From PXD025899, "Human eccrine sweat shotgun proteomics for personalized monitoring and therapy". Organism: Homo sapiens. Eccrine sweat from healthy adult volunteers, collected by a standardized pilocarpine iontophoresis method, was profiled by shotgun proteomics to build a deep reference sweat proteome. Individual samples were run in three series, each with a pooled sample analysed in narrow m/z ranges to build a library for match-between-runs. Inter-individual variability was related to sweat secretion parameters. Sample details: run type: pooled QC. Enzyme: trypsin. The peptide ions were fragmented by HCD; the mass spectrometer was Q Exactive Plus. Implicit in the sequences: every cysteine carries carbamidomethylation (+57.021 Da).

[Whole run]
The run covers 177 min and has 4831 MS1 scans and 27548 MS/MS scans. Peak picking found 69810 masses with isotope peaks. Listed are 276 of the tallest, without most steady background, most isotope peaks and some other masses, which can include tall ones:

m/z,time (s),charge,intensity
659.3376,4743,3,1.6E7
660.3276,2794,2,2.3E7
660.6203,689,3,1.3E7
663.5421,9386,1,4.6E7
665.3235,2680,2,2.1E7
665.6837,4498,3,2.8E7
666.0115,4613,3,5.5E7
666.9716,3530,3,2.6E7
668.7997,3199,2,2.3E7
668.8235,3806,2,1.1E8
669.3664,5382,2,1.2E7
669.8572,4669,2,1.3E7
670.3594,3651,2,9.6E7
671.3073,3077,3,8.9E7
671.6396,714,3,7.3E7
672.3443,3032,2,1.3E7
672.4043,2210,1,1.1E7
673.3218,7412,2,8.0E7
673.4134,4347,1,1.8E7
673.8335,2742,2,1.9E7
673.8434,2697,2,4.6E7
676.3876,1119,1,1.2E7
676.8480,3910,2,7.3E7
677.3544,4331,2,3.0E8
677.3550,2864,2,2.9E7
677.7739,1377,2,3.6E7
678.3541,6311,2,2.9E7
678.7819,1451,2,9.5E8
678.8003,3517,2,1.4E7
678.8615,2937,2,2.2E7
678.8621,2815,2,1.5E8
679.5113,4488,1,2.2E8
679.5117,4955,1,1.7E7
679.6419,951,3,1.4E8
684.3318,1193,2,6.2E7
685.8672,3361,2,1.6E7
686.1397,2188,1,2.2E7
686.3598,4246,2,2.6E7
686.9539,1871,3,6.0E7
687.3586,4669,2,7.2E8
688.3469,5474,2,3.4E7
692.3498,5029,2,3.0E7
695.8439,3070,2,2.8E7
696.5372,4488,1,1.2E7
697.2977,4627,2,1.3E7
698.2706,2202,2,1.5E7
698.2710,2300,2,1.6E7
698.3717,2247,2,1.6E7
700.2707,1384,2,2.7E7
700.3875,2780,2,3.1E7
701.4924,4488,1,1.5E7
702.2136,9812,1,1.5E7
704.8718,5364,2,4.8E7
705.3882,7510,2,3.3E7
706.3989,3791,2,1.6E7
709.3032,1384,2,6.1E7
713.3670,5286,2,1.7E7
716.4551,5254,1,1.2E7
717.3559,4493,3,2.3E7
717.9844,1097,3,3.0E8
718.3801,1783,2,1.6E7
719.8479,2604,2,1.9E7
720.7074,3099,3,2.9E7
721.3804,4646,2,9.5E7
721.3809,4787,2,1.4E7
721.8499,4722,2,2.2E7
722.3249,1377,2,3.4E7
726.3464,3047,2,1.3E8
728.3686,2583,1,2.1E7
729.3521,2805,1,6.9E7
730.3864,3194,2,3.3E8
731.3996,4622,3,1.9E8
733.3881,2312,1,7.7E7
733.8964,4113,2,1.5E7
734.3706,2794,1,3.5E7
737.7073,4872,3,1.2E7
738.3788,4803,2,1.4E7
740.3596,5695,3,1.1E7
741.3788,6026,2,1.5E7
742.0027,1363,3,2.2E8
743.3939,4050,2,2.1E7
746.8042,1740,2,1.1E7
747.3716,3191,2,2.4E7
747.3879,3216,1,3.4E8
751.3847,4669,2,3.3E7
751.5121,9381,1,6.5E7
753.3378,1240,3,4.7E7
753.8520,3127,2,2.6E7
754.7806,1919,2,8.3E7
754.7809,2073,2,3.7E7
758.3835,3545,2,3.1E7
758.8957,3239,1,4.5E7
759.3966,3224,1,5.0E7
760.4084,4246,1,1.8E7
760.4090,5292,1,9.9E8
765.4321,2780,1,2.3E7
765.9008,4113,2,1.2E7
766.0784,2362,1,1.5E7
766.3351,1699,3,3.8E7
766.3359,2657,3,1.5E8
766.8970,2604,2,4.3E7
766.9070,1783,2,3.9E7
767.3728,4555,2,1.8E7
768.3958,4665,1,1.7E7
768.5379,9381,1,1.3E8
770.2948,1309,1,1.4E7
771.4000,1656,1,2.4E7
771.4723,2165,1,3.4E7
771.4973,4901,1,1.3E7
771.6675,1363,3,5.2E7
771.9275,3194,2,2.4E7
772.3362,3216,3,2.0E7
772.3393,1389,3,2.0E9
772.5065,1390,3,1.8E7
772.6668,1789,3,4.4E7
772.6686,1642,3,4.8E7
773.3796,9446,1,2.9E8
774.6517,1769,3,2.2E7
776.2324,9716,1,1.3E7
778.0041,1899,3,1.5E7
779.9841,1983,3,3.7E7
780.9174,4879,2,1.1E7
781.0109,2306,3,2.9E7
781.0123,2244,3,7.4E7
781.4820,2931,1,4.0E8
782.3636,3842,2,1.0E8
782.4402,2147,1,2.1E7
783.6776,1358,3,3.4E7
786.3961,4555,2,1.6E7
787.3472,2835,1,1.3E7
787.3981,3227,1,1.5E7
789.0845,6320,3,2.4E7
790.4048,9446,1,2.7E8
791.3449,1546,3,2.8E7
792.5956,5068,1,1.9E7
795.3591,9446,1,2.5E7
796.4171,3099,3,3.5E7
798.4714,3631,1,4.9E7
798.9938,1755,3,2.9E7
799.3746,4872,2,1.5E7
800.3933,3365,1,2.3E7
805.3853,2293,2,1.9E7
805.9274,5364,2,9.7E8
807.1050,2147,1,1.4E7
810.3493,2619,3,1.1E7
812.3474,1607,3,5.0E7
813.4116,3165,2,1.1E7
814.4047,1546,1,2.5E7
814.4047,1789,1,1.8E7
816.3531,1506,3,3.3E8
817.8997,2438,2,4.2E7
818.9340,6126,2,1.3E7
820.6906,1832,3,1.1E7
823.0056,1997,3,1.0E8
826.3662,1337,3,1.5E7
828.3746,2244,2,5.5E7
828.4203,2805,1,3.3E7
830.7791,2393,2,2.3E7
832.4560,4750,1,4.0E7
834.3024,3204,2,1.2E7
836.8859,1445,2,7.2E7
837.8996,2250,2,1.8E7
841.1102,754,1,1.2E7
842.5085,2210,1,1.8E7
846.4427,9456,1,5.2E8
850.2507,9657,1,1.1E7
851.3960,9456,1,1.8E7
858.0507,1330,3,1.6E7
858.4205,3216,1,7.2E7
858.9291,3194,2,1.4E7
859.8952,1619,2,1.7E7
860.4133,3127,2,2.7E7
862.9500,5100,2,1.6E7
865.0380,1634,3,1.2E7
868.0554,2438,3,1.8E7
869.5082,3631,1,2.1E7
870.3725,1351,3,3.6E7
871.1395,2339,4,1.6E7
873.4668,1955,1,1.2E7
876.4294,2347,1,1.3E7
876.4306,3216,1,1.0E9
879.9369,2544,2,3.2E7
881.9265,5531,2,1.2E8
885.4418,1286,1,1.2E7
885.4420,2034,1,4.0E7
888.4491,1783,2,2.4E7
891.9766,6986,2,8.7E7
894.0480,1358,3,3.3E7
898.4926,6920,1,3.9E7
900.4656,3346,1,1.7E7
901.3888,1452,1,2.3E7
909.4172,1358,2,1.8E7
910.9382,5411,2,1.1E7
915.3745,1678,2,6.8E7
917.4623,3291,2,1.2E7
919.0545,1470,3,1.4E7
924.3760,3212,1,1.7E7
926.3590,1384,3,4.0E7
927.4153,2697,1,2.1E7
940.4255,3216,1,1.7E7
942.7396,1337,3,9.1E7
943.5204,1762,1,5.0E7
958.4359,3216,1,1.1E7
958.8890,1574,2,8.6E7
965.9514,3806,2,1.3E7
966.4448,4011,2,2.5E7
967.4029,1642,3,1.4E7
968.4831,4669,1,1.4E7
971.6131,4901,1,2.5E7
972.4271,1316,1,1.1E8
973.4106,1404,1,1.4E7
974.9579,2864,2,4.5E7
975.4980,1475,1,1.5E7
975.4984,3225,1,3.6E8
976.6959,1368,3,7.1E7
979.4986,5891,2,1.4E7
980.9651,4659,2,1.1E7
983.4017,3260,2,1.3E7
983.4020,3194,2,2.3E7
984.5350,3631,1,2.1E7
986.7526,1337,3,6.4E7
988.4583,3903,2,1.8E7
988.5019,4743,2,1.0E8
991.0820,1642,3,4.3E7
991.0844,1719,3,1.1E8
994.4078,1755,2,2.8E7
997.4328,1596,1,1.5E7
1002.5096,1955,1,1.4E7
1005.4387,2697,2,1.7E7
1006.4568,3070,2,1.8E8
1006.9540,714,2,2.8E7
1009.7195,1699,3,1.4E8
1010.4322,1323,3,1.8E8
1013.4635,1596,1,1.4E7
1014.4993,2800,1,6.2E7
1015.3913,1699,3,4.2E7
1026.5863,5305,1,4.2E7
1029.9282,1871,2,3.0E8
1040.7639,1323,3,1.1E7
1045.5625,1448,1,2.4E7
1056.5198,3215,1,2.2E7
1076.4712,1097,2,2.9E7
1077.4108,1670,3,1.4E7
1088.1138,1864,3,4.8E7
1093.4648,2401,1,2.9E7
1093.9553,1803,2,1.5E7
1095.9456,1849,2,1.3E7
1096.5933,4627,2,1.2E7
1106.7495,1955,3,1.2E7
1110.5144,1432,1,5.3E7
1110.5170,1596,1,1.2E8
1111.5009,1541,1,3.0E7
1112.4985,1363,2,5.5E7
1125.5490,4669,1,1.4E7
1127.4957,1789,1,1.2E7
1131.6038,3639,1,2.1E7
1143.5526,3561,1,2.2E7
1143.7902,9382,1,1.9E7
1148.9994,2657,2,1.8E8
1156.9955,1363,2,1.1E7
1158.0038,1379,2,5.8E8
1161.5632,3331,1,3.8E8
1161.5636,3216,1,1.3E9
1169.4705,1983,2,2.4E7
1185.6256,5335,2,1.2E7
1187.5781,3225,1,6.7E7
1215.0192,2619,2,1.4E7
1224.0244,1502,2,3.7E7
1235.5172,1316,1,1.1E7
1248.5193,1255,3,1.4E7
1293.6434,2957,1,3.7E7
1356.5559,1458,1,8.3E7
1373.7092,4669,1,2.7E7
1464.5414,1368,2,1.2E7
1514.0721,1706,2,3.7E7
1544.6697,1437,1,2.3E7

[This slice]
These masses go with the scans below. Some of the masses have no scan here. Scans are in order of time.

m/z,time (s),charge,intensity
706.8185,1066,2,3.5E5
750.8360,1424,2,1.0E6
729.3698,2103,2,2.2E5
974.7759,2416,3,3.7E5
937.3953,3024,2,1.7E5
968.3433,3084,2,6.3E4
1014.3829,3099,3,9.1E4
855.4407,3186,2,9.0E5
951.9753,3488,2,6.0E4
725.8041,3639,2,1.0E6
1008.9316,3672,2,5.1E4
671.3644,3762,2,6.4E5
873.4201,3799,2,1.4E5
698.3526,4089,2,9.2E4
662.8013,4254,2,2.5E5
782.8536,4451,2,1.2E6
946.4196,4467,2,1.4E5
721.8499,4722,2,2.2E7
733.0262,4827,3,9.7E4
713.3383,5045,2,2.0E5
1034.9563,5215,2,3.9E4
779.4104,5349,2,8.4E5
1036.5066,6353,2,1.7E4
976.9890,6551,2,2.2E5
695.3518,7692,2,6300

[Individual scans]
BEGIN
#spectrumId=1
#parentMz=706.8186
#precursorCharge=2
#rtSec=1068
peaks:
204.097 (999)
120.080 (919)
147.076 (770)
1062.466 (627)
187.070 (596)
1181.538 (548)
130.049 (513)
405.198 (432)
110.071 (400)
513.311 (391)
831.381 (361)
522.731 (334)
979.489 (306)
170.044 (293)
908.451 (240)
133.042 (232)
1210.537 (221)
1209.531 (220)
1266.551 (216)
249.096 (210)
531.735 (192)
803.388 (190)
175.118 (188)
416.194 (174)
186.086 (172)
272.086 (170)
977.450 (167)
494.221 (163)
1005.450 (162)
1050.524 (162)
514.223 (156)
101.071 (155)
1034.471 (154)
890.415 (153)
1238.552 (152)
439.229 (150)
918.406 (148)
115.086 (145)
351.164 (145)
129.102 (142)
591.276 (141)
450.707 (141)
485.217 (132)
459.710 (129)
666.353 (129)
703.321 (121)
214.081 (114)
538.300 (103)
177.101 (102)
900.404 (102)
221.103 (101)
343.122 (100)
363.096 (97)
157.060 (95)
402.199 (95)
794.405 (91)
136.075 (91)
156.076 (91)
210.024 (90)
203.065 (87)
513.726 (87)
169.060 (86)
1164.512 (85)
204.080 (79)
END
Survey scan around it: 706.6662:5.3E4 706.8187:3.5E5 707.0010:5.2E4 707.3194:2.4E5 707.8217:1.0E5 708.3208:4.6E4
Best match: SDCAANQQVTYR
Chance of being right: 90%
Matched peaks:
Imm-Q: 101.071
Imm-C(cam): 133.042
Imm-Y: 136.075
y1: 175.118
b2: 203.065
b3: 363.096
y3: 439.229
y4: 538.300
y5: 666.353
y6: 794.405
y7: 908.451
y8: 979.489
y9: 1050.524

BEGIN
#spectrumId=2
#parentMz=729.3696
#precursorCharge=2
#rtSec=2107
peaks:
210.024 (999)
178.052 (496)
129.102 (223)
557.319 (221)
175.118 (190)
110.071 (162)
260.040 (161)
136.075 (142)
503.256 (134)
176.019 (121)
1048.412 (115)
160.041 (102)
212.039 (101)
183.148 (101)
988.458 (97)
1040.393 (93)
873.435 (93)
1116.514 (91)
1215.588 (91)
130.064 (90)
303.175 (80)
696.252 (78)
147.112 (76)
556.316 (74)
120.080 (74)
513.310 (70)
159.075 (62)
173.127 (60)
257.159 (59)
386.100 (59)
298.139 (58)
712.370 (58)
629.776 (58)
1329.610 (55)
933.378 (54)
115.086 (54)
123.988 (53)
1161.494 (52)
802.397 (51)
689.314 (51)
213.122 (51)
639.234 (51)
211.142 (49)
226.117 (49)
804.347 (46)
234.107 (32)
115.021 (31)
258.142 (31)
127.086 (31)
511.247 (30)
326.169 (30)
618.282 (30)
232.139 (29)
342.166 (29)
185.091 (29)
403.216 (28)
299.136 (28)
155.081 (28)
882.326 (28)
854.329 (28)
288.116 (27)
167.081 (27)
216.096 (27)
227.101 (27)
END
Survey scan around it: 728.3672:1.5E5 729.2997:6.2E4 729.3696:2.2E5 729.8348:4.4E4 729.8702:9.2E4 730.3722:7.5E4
Best match: KNVQDAIADAEQR
Chance of being right: 99%
Matched peaks:
y1: 175.118
b2-NH3: 226.117
y2: 303.175
y4: 503.256
y5: 618.282
y6: 689.314
y7: 802.397
y8: 873.435
y9: 988.458
y10: 1116.514
y11: 1215.588
y12: 1329.610

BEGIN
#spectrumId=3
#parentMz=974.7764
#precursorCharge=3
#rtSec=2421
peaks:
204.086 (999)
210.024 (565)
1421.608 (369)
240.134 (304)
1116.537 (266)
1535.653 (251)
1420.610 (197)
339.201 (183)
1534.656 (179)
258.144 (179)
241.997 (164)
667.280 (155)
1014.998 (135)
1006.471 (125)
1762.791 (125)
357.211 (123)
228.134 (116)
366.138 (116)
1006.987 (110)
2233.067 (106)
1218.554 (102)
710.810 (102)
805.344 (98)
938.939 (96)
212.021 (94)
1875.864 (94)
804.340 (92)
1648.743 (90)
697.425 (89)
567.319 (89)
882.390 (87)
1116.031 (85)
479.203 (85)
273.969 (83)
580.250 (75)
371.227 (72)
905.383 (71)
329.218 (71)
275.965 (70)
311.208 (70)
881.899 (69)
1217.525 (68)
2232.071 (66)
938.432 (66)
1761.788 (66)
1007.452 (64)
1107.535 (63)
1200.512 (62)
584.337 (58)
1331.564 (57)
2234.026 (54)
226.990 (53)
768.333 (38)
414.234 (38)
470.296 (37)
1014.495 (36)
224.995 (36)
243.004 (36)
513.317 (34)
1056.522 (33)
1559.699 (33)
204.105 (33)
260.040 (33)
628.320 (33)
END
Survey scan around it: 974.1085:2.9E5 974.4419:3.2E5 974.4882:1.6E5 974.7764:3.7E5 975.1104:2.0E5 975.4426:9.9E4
Best match: VASVININPN[Glycan:HexNAc2Hex3]TTHSTGSCR via the M+2 peak
Chance of being right: 90%
Matched peaks:
oxonium HexNAc: 204.086
b3-H2O: 240.134
b3: 258.144
a4: 329.218
b4-H2O: 339.201
b4: 357.211
oxonium HexHexNAc: 366.138
internal ASVI: 371.227
internal SVIN: 414.234
b5: 470.296
y4: 479.203
b6-NH3: 567.319
y5: 580.250
b6: 584.337
y6: 667.280
b7: 697.425
y7: 804.340
y7 isotope: 805.344
y8: 905.383
Y0 2+: 1014.495
Y0 2+ isotope: 1014.998
Y1 2+: 1116.031
Y1 2+ isotope: 1116.537
y11-NH3: 1200.512
y11: 1217.525
y12: 1331.564

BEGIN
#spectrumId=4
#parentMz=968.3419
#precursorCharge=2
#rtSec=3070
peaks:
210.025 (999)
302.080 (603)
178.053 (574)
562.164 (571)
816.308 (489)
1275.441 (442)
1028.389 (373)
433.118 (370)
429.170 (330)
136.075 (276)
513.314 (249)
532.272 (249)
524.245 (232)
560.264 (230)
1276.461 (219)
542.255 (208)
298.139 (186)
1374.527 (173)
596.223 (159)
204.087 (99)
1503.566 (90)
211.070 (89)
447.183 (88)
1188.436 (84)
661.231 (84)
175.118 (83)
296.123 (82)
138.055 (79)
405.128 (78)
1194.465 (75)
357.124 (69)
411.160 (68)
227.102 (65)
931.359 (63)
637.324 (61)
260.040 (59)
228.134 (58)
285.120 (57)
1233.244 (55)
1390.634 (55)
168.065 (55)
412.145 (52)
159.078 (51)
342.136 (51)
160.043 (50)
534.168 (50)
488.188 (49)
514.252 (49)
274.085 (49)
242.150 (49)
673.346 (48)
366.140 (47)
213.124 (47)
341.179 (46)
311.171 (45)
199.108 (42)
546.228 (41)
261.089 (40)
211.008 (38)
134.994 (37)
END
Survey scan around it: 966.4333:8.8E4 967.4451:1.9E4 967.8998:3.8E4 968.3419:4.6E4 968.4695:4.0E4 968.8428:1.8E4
Best match: [Delta:H(2)C(2)]-CDMEVSCPDGYTCCR
Chance of being right: 90%
Matched peaks:
Imm-Y: 136.075
y1: 175.118
internal ME: 261.089
a2: 274.085
b2: 302.080
a3: 405.128
b3: 433.118
a4: 534.168
b4: 562.164
y4: 596.223
b5: 661.231
y6: 816.308
y8: 1028.389
y9: 1188.436
y10: 1275.441
y11: 1374.527
y12: 1503.566

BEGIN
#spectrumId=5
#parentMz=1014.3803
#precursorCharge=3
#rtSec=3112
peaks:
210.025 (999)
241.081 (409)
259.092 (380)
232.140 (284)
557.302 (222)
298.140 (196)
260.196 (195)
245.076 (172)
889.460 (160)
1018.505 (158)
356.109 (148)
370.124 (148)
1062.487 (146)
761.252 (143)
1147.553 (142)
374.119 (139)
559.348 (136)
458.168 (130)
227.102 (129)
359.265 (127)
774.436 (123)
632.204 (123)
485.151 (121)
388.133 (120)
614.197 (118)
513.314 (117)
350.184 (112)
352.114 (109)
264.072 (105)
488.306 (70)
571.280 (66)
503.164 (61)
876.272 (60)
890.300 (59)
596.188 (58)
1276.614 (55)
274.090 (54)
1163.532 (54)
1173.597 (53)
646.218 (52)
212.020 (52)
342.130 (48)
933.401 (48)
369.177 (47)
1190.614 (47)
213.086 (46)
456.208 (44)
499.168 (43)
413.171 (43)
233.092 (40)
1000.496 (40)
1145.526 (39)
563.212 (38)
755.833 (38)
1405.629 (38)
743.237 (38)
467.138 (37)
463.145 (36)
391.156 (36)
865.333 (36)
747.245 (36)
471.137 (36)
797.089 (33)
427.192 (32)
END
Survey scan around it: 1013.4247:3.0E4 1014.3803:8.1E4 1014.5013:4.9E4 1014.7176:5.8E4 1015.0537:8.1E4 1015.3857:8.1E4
Best match: EEDEEEEEDDEEEEEEEDSQAEVLK
Chance of being right: 99%
Matched peaks:
b2-H2O: 241.081
internal ED: 245.076
b2: 259.092
y2: 260.196
b3-H2O: 356.109
y3: 359.265
internal EEE-H2O: 370.124
b3: 374.119
internal EEE: 388.133
b4-H2O: 485.151
y4: 488.306
b4: 503.164
y5: 559.348
b5-H2O: 614.197
b5: 632.204
b6-H2O: 743.237
b6: 761.252
y7: 774.436
y8: 889.460
b7: 890.300
y9-H2O: 1000.496
y9: 1018.505
y10: 1147.553
y12: 1405.629

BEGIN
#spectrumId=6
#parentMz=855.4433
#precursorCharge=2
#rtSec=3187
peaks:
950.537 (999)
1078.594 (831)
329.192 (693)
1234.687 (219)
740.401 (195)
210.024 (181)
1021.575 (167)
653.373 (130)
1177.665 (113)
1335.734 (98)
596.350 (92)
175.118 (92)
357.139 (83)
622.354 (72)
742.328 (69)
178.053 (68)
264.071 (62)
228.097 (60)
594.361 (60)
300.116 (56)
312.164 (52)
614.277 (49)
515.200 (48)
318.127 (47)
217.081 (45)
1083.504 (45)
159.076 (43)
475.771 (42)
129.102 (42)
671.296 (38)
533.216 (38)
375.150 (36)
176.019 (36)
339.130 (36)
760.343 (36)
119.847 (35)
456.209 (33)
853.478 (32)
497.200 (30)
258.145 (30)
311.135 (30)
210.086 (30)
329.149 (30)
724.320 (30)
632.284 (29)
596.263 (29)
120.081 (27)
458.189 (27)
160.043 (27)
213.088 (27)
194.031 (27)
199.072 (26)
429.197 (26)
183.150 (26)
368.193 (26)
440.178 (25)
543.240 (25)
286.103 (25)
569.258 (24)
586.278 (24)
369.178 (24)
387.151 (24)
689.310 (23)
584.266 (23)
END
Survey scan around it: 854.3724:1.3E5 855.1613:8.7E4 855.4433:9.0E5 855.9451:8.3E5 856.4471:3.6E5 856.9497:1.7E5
Best match: ASSETGVGAPISGPGIPGR
Chance of being right: 99%
Matched peaks:
b2: 159.076
y1: 175.118
internal SE-H2O: 199.072
internal SE: 217.081
b3-H2O: 228.097
internal TGV: 258.145
internal SET-H2O: 300.116
y3-NH3: 312.164
internal SET: 318.127
y3: 329.192
b4-H2O: 357.139
b4: 375.150
b5-H2O: 458.189
y10 2+: 475.771
b6: 533.216
y6: 596.350
b7-H2O: 614.277
b7: 632.284
y7: 653.373
b8-H2O: 671.296
b8: 689.310
y8: 740.401
b9-H2O: 742.328
b9: 760.343
y9: 853.478
y10: 950.537
y11: 1021.575
y12: 1078.594
y13: 1177.665
y14: 1234.687
y15: 1335.734

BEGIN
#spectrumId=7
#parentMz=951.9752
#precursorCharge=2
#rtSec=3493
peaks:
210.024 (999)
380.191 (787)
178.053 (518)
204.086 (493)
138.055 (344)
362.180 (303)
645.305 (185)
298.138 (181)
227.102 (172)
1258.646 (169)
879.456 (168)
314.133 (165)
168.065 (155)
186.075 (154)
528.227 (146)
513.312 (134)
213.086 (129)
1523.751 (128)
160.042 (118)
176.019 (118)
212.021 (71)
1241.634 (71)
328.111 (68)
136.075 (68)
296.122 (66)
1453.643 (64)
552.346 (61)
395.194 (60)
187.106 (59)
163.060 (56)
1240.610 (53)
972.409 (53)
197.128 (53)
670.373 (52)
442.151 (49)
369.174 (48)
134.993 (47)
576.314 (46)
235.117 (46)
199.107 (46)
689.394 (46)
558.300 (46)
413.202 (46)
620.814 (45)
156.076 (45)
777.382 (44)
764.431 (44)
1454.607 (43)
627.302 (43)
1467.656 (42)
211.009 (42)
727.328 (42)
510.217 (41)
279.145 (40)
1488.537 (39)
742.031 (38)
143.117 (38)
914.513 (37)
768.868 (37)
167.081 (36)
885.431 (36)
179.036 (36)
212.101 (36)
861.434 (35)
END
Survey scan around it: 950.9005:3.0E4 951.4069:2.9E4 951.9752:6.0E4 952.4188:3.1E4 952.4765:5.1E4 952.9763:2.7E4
Best match: ELHPVLKNPDDPDTVDV
Chance of being right: 85%
Matched peaks:
internal PDT-H2O: 296.122
internal PDT: 314.133
internal PDD: 328.111
b3-H2O: 362.180
b3: 380.191
internal PDTV: 413.202
internal PDTVD: 528.227
internal PVLKN: 552.346
b5-H2O: 558.300
b5: 576.314
b11-H2O 2+: 620.814
y6: 645.305
b6: 689.394
b14-H2O 2+: 777.382
b8-NH3: 914.513
y9: 972.409
b11: 1258.646
y14: 1523.751

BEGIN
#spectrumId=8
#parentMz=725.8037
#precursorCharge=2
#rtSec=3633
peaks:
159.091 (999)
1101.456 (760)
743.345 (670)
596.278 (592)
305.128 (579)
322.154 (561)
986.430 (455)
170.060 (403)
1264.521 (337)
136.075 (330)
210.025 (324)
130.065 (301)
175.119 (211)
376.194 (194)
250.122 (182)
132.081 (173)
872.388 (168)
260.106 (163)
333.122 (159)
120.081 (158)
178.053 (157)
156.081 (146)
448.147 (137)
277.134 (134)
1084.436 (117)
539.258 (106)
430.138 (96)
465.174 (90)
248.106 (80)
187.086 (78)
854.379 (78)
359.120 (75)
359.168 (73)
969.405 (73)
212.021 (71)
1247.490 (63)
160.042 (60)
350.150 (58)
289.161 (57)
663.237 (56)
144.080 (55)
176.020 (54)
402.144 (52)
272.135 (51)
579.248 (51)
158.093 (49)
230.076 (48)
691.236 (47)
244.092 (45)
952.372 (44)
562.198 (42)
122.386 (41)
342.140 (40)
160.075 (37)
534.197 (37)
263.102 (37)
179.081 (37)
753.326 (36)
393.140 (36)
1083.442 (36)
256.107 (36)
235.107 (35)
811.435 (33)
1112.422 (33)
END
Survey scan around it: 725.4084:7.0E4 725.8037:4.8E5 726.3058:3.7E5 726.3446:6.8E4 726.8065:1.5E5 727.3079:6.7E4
Best match: WYDNEFGYSNR
Chance of being right: 99%
Matched peaks:
Imm-F: 120.081
Imm-Y: 136.075
y1-NH3: 158.093
Imm-W: 159.091
y1: 175.119
internal DN: 230.076
internal NE: 244.092
y2-NH3: 272.135
y2: 289.161
a2: 322.154
b2: 350.150
internal DNE: 359.120
y3-NH3: 359.168
y3: 376.194
internal YDN: 393.140
b3: 465.174
y4: 539.258
b4-NH3: 562.198
y5-NH3: 579.248
y5: 596.278
b5-NH3: 691.236
y6: 743.345
y7-H2O: 854.379
y7: 872.388
y8-NH3: 969.405
y8: 986.430
y9-H2O: 1083.442
y9-NH3: 1084.436
y9: 1101.456
y10-NH3: 1247.490
y10: 1264.521

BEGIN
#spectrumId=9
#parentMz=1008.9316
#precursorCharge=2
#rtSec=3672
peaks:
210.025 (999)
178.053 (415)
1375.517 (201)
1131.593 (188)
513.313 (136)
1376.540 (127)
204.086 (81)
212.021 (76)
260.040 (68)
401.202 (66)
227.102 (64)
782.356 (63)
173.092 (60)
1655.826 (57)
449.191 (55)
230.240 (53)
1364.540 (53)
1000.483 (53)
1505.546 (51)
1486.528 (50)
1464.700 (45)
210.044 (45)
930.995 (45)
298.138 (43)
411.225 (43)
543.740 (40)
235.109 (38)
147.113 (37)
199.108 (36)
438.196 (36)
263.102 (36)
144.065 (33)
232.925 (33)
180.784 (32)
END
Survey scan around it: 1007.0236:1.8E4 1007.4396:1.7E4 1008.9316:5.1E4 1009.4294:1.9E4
Best match: TAIDLQGSCCEGYLCNR
Chance of being right: 90%
Matched peaks:
b2: 173.092
b4: 401.202
y3: 449.191
y6: 782.356
y11: 1375.517

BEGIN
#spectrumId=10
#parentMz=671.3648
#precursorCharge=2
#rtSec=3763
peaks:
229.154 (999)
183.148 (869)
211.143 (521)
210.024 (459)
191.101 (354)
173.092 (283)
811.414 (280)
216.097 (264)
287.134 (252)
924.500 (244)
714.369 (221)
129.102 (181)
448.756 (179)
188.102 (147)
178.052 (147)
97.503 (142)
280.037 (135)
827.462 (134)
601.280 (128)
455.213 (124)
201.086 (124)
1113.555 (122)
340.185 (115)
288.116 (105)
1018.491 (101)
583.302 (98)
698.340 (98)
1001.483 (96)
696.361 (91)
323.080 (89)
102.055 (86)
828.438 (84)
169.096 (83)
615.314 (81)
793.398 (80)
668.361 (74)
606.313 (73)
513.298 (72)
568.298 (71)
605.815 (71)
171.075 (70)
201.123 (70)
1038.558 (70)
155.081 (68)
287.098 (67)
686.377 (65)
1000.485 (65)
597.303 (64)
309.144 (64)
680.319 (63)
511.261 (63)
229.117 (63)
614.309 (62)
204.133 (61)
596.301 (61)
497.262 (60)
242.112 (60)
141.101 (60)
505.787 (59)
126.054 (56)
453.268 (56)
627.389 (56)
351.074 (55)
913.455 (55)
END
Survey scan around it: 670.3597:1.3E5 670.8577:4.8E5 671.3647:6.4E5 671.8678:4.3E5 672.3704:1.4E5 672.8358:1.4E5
Best match: IPIEDKDLINTA
Chance of being right: 99%
Matched peaks:
Imm-E: 102.055
y2-H2O: 173.092
a2: 183.148
y2: 191.101
b2: 211.143
y3-H2O: 287.134
y3-NH3: 288.116
b6-NH3 2+: 340.185
b4: 453.268
internal PIED: 455.213
y5-H2O: 513.298
b5: 568.298
internal PIEDK: 583.302
y11-H2O 2+: 605.815
y11-NH3 2+: 606.313
b7-H2O: 793.398
b7: 811.414
b8: 924.500
y9-H2O: 1000.485
y9: 1018.491

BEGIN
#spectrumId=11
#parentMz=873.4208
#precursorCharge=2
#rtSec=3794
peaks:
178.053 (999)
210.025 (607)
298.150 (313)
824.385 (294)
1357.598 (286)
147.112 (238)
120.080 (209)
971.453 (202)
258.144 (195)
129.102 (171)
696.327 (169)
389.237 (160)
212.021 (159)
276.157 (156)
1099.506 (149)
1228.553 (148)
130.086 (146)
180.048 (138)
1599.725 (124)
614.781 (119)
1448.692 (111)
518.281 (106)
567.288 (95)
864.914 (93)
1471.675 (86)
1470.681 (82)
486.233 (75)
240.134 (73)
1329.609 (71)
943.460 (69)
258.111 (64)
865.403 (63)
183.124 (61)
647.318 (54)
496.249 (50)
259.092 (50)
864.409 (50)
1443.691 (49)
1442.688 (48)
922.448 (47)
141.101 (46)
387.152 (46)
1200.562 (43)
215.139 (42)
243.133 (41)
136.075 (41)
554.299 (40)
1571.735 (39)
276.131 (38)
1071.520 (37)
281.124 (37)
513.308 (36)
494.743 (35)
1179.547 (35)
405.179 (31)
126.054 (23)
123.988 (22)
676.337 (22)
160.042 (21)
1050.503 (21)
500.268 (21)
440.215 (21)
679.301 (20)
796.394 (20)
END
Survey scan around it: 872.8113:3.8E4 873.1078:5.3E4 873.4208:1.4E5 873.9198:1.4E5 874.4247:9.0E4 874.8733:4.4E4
Best match: [Delta:H(2)C(2)]-RDPTAEQFQEELEK
Chance of being right: 75%
Matched peaks:
Imm-F: 120.080
y1-H2O: 129.102
y1-NH3: 130.086
y1: 147.112
b1: 183.124
internal EL-CO: 215.139
internal EL: 243.133
y2-H2O: 258.144
internal EE: 259.092
internal QF: 276.131
y2: 276.157
b2-NH3: 281.124
b2: 298.150
internal QEE: 387.152
y3: 389.237
b8 2+: 486.233
b4: 496.249
y4-H2O: 500.268
y4: 518.281
b5: 567.288
b10 2+: 614.781
y5: 647.318
b11 2+: 679.301
b6: 696.327
a7: 796.394
b7: 824.385
p-H2O 2+: 864.409
p-NH3 2+: 864.914
y7: 922.448
a8: 943.460
b8: 971.453
y8: 1050.503
a9: 1071.520
b9: 1099.506
y9: 1179.547
a10: 1200.562
b10: 1228.553
a11: 1329.609
b11: 1357.598
a12: 1442.688
a12 isotope: 1443.691
y12: 1448.692
b12: 1470.681
b12 isotope: 1471.675
a13: 1571.735
b13: 1599.725

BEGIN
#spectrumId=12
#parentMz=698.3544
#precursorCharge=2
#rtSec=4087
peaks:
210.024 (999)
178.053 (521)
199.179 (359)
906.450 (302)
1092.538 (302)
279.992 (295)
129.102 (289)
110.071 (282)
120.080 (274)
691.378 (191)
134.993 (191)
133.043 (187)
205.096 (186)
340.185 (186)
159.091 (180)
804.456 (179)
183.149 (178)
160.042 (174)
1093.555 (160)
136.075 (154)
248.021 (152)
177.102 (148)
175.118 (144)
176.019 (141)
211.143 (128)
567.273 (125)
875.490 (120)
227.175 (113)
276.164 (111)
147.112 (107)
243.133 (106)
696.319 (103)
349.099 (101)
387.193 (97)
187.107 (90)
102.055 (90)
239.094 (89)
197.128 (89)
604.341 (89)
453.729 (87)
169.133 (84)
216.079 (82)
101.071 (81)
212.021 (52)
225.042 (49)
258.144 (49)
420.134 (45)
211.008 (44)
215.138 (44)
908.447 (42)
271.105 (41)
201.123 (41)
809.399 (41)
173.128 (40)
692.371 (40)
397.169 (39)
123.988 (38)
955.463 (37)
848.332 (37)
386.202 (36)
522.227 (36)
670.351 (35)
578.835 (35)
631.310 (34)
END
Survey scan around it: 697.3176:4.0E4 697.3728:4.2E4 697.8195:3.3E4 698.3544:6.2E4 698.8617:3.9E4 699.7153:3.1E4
Best match: GFVGCALSSTIQR
Chance of being right: 99%
Matched peaks:
Imm-Q: 101.071
Imm-F: 120.080
Imm-C(cam): 133.043
y1: 175.118
a2: 177.102
b2: 205.096
y5: 604.341
y6: 691.378
y7: 804.456
y8: 875.490
y10: 1092.538

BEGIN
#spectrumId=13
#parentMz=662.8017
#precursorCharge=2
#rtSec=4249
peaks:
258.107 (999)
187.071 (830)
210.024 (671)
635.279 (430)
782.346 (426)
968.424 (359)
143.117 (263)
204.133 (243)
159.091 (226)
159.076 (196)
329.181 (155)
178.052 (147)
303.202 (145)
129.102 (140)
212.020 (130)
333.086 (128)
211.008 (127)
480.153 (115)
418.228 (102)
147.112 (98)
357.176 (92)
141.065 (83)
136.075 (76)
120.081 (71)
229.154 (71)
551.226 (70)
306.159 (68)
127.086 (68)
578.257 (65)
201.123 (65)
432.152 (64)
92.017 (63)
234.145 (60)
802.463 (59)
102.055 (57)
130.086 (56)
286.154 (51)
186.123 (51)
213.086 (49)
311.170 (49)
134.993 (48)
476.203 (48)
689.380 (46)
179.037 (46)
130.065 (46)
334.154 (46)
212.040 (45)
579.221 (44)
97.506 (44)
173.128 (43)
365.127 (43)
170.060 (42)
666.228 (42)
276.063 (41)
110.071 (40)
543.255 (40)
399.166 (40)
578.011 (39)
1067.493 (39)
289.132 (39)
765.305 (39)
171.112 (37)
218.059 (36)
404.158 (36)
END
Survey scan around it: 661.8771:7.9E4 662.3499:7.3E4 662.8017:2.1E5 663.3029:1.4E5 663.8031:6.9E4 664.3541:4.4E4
Best match: GEAVWFGCDVGK
Chance of being right: 99%
Matched peaks:
Imm-E: 102.055
Imm-F: 120.081
y1-H2O: 129.102
y1-NH3: 130.086
internal AV-CO: 143.117
y1: 147.112
a2: 159.076
Imm-W: 159.091
internal AV: 171.112
y2-H2O: 186.123
b2: 187.071
y2: 204.133
internal GC: 218.059
b3: 258.107
internal CD: 276.063
internal VW: 286.154
y3: 303.202
internal WF-CO: 306.159
a4: 329.181
internal GCD: 333.086
internal WF: 334.154
b4: 357.176
internal FGC: 365.127
y4: 418.228
internal GCDV: 432.152
y8-NH3 2+: 476.203
internal FGCD: 480.153
b5: 543.255
y5: 578.257
y6: 635.279
y7: 782.346
y8: 968.424
y9: 1067.493

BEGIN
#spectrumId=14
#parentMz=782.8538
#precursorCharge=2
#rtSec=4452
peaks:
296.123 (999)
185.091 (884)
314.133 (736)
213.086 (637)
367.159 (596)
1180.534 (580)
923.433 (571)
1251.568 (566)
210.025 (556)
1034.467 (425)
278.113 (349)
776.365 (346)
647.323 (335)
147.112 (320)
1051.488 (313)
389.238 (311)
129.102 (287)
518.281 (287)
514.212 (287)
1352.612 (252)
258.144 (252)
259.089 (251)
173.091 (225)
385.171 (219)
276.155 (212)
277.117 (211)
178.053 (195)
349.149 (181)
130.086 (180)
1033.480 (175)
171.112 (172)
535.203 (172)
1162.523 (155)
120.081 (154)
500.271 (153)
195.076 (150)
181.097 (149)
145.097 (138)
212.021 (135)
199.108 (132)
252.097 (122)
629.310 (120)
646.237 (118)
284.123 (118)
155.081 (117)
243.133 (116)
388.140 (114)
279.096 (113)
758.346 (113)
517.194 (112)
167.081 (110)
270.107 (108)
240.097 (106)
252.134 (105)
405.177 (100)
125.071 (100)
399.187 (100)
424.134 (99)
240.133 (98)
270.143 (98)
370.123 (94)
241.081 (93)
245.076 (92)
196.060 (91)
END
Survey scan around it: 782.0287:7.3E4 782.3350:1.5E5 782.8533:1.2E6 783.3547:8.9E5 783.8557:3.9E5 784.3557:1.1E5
Best match: DPTAEQFQ[Deamidated]EELEK
Chance of being right: 99%
Matched peaks:
Imm-F: 120.081
y1-H2O: 129.102
y1-NH3: 130.086
internal TA-CO: 145.097
y1: 147.112
internal TA-H2O: 155.081
internal PT-CO: 171.112
internal TA: 173.091
internal PT-H2O: 181.097
a2: 185.091
b2-H2O: 195.076
internal PT: 199.108
b2: 213.086
internal Q[Deamidated]E-H2O: 241.081
internal EL: 243.133
internal PTA-H2O: 252.134
y2-H2O: 258.144
internal Q[Deamidated]E: 259.089
internal PTA: 270.143
y2: 276.155
internal FQ[Deamidated]: 277.117
b3-H2O: 296.123
b3: 314.133
b4-H2O: 367.159
b4: 385.171
y3: 389.238
internal PTAE: 399.187
internal EQF: 405.177
y4-H2O: 500.271
b5: 514.212
y4: 518.281
internal FQ[Deamidated]EE: 535.203
y5-H2O: 629.310
y5: 647.323
y6: 776.365
y7: 923.433
y8-H2O: 1033.480
y8-NH3: 1034.467
y8: 1051.488
y9-H2O: 1162.523
y9: 1180.534
y10: 1251.568
y11: 1352.612

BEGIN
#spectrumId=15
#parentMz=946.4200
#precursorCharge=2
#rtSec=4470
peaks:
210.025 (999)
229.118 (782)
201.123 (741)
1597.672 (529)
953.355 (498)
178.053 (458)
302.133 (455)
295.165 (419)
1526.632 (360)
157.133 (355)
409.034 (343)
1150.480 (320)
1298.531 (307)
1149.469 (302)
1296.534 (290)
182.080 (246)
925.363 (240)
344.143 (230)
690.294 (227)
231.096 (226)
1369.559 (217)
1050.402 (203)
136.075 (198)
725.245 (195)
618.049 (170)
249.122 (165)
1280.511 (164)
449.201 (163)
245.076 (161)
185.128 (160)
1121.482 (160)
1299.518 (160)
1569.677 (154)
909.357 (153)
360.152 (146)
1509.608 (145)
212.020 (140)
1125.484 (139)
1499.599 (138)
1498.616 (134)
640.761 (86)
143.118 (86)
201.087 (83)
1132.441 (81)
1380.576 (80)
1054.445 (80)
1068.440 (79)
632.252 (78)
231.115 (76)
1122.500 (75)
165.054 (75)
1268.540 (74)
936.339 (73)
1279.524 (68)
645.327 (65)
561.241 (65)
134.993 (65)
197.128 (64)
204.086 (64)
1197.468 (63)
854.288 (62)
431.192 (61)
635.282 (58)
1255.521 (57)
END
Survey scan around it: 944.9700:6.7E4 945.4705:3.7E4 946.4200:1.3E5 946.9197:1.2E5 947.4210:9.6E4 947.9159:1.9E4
Best match: VEDENDNHPVFTEAIY
Chance of being right: 99%
Matched peaks:
Imm-Y: 136.075
internal AI-CO: 157.133
y1: 182.080
internal AI: 185.128
internal PV: 197.128
internal EA: 201.087
a2: 201.123
b2: 229.118
internal TE: 231.096
internal ED: 245.076
internal FT: 249.122
y2: 295.165
internal TEA: 302.133
b3: 344.143
internal FTEA: 449.201
b12-H2O 2+: 690.294
a8: 925.363
b8-NH3: 936.339
b8: 953.355
b9: 1050.402
a10: 1121.482
b10-NH3: 1132.441
b10: 1149.469
b10 isotope: 1150.480
a11: 1268.540
b11-NH3: 1279.524
b11: 1296.534
b12-NH3: 1380.576
b13-NH3: 1509.608
b13: 1526.632
a14: 1569.677
b14: 1597.672

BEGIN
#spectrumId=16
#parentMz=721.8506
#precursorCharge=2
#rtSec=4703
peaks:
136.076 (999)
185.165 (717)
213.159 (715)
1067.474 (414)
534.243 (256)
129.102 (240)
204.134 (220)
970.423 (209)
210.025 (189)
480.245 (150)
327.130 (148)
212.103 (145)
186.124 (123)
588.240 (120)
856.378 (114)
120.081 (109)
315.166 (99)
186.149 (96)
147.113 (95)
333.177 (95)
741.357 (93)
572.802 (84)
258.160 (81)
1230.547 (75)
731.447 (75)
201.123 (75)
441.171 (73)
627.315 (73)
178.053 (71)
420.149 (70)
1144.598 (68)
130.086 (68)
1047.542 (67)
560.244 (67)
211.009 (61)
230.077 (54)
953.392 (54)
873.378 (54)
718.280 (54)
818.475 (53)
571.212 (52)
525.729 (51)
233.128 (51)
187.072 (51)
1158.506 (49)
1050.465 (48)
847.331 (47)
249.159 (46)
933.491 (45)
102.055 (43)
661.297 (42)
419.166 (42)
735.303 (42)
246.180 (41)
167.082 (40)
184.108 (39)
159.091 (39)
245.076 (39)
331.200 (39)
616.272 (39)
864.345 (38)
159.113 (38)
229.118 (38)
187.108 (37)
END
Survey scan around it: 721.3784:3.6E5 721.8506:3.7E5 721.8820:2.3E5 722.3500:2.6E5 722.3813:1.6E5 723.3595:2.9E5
Best match: VLYPNDNFFEGK
Chance of being right: 99%
Matched peaks:
Imm-E: 102.055
Imm-F: 120.081
y1-H2O: 129.102
y1-NH3: 130.086
Imm-Y: 136.076
y1: 147.113
internal PN-CO: 184.108
a2: 185.165
y2-H2O: 186.124
internal EG: 187.072
y2-NH3: 187.108
y2: 204.134
internal PN: 212.103
b2: 213.159
internal ND: 230.077
y3-H2O: 315.166
internal PND: 327.130
y3: 333.177
internal PNDN: 441.171
y4: 480.245
y9-NH3 2+: 525.729
y9 2+: 534.243
internal PNDNF: 588.240
y5: 627.315
y6: 741.357
y7: 856.378
y8-NH3: 953.392
y8: 970.423
y9: 1067.474
y10: 1230.547

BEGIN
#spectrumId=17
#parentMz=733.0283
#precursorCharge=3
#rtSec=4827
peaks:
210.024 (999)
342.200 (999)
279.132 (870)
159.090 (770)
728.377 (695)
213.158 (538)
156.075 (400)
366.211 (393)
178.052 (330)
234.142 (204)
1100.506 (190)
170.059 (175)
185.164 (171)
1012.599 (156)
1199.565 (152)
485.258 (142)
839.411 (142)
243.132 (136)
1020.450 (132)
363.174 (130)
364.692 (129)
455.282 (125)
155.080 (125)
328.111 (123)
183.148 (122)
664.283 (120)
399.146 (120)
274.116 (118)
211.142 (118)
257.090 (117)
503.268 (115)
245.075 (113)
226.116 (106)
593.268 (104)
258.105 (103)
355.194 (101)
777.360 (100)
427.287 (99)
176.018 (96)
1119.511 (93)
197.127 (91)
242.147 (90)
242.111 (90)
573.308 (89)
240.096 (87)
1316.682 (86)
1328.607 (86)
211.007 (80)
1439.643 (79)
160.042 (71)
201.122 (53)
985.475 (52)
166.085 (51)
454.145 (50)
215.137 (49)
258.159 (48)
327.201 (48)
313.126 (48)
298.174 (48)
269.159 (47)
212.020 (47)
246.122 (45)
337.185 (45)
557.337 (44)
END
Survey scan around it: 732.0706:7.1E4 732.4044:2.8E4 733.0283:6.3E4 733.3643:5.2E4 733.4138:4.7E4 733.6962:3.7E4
Best match: WSGPLSLQEVDEQPQHPLH
Chance of being right: 99%
Matched peaks:
y1: 156.075
Imm-W: 159.090
internal SGP: 242.111
a2: 246.122
y2: 269.159
b2: 274.116
internal PLS: 298.174
b3-H2O: 313.126
internal SGPL: 355.194
internal PQH: 363.174
y6 2+: 364.692
y3: 366.211
y4-H2O: 485.258
y4: 503.268
internal PQHPL: 573.308
y6: 728.377
y7-NH3: 839.411
y8: 985.475
y9: 1100.506
y10: 1199.565
y11: 1328.607
y12-NH3: 1439.643

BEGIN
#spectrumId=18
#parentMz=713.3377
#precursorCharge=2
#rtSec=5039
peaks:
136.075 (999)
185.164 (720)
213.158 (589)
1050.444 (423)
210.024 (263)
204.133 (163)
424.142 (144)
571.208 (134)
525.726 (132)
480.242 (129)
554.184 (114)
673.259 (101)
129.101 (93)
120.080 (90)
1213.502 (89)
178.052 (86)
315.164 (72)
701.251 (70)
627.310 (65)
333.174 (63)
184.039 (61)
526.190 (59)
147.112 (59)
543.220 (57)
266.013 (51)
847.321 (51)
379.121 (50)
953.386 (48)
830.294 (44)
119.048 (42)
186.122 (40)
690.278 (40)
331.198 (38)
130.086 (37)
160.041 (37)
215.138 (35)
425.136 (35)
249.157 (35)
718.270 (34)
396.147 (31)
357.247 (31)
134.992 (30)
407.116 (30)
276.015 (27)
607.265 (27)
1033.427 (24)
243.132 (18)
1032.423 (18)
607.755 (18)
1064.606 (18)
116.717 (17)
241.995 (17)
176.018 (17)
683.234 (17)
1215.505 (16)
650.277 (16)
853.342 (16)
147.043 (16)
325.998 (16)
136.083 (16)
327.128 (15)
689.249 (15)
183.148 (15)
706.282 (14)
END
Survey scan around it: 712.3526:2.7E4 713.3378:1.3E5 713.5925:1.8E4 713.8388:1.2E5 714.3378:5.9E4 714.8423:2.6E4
Best match: VLYPN[Ammonia-loss]DNFFEGK
Chance of being right: 35%
Close rivals: VLYPNDN[Ammonia-loss]FFEGK (prob. 35%)
These differ only in where the modification sits.
Matched peaks (first sequence):
Imm-F: 120.080
y1-H2O: 129.101
y1-NH3: 130.086
Imm-Y: 136.075
y1: 147.112
a2: 185.164
y2-H2O: 186.122
y2: 204.133
b2: 213.158
y3-H2O: 315.164
y3: 333.174
internal PN[Ammonia-loss]DN: 424.142
y4: 480.242
y9 2+: 525.726
internal PN[Ammonia-loss]DNF: 571.208
y5: 627.310
y8: 953.386
y9-NH3: 1033.427
y9: 1050.444
y10: 1213.502

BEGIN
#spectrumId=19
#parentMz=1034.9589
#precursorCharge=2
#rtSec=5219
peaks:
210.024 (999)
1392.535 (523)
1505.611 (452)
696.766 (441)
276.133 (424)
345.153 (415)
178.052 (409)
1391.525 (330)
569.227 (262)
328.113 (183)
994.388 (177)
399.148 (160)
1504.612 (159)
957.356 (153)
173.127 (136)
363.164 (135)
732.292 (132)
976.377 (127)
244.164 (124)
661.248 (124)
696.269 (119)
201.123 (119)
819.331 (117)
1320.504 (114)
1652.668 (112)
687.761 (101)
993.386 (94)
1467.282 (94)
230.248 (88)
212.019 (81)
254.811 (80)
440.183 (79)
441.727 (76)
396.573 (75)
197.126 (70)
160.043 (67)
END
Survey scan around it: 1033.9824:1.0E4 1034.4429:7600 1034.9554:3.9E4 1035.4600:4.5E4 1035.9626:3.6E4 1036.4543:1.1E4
Best match: SGSAHEYSSSPDDAIFQSLA
Chance of being right: 90%
Matched peaks:
b5: 440.183
b6: 569.227
b14 2+: 696.269
b7: 732.292
b8: 819.331
b10: 993.386
b13: 1320.504
b14: 1391.525
b14 isotope: 1392.535
b15: 1504.612

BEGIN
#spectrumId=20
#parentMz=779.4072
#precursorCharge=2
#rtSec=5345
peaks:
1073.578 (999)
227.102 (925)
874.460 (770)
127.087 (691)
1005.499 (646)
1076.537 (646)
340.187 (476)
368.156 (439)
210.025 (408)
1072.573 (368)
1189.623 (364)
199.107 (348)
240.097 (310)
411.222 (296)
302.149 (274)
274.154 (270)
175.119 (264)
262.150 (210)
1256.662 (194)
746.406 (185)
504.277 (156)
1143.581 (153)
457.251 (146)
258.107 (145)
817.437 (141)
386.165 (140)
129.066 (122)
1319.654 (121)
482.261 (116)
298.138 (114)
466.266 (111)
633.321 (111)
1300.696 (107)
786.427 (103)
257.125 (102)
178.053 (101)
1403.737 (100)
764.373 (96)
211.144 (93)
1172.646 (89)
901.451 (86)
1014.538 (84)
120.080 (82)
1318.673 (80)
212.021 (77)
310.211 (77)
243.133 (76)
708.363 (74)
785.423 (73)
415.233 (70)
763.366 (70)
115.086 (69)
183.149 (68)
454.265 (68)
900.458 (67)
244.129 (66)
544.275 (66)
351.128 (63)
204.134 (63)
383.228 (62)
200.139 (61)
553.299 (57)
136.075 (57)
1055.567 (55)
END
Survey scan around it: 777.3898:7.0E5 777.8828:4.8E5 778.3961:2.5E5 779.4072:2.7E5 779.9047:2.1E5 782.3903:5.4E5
Best match: AAPELAMGALELESR
Chance of being right: 90%
Matched peaks:
a2: 115.086
y1: 175.119
y2: 262.150
internal APE: 298.138
internal PEL: 340.187
internal APEL: 411.222
a5: 454.265
b5: 482.261
y4: 504.277
b6: 553.299
y5: 633.321
y13 2+: 708.363
y6: 746.406
y7: 817.437
y8: 874.460
y9: 1005.499
y10: 1076.537
y11: 1189.623
y12: 1318.673

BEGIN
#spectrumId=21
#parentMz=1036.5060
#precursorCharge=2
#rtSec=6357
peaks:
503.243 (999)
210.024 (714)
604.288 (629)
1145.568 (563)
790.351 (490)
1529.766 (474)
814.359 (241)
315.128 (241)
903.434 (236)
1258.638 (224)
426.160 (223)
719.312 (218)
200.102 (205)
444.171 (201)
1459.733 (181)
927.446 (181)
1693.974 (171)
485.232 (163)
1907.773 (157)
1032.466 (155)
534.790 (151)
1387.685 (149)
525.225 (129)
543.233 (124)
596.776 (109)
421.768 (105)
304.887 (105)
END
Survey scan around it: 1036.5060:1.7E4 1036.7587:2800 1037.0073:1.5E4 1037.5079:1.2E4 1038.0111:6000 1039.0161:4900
Best match: EDAQVAAEILEIADTPSGDK
Chance of being right: 99%
Matched peaks:
internal AQ: 200.102
internal DAQ: 315.128
b4-H2O: 426.160
b4: 444.171
y5-H2O: 485.232
y5: 503.243
b5-H2O: 525.225
b5: 543.233
y6: 604.288
y7: 719.312
y8: 790.351
b8: 814.359
y9: 903.434
b9: 927.446
y10: 1032.466
y11: 1145.568
y12: 1258.638
y13: 1387.685
y15: 1529.766

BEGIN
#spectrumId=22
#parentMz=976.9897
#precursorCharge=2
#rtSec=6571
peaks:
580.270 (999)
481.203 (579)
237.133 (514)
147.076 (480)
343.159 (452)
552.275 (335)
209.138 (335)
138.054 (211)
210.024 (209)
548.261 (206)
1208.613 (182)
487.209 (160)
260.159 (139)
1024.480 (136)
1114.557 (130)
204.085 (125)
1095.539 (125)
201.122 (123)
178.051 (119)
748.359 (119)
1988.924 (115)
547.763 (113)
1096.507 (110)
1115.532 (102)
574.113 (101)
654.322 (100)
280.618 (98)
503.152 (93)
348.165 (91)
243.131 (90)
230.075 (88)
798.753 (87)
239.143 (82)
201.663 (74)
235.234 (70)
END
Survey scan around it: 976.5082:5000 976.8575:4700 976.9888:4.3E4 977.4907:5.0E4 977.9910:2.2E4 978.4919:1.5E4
Best match: HVEDVPAFQALGSLNDLQ
Chance of being right: 90%
Matched peaks:
y1: 147.076
internal SL: 201.122
a2: 209.138
internal ND: 230.075
b2: 237.133
y2-NH3: 243.131
y2: 260.159
internal LND: 343.159
b3-H2O: 348.165
b4: 481.203
b10 2+: 547.763
a5: 552.275
b5: 580.270
b7: 748.359

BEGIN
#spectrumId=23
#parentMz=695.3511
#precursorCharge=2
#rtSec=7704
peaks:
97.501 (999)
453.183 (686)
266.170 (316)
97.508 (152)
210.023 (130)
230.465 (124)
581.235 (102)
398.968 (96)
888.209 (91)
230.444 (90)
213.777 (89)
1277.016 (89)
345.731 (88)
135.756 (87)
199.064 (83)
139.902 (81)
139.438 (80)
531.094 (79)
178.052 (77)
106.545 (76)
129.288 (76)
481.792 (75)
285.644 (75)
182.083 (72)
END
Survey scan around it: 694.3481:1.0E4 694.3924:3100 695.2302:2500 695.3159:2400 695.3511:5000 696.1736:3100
Best match: MYSAGARGRHGAR
Chance of being right: 60%
Matched peaks:
b4: 453.183
b6: 581.235

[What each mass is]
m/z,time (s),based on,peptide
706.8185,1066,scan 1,SDCAANQQVTYR
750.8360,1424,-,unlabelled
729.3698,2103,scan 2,KNVQDAIADAEQR
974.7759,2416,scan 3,VASVININPN[Glycan:HexNAc2Hex3]TTHSTGSCR via the M+2 peak
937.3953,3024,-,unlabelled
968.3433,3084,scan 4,[Delta:H(2)C(2)]-CDMEVSCPDGYTCCR
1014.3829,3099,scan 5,EEDEEEEEDDEEEEEEEDSQAEVLK
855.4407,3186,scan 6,ASSETGVGAPISGPGIPGR
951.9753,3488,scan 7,ELHPVLKNPDDPDTVDV
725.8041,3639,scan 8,WYDNEFGYSNR
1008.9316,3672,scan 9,TAIDLQGSCCEGYLCNR
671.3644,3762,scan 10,IPIEDKDLINTA
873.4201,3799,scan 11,[Delta:H(2)C(2)]-RDPTAEQFQEELEK (uncertain)
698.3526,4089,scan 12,GFVGCALSSTIQR
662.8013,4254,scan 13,GEAVWFGCDVGK
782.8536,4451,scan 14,DPTAEQFQ[Deamidated]EELEK
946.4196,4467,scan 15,VEDENDNHPVFTEAIY
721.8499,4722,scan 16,VLYPNDNFFEGK
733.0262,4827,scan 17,WSGPLSLQEVDEQPQHPLH
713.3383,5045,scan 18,VLYPN[Ammonia-loss]DNFFEGK (only a guess)
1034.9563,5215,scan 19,SGSAHEYSSSPDDAIFQSLA
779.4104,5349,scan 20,AAPELAMGALELESR
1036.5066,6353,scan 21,EDAQVAAEILEIADTPSGDK
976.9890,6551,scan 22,HVEDVPAFQALGSLNDLQ
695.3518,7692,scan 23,MYSAGARGRHGAR (uncertain)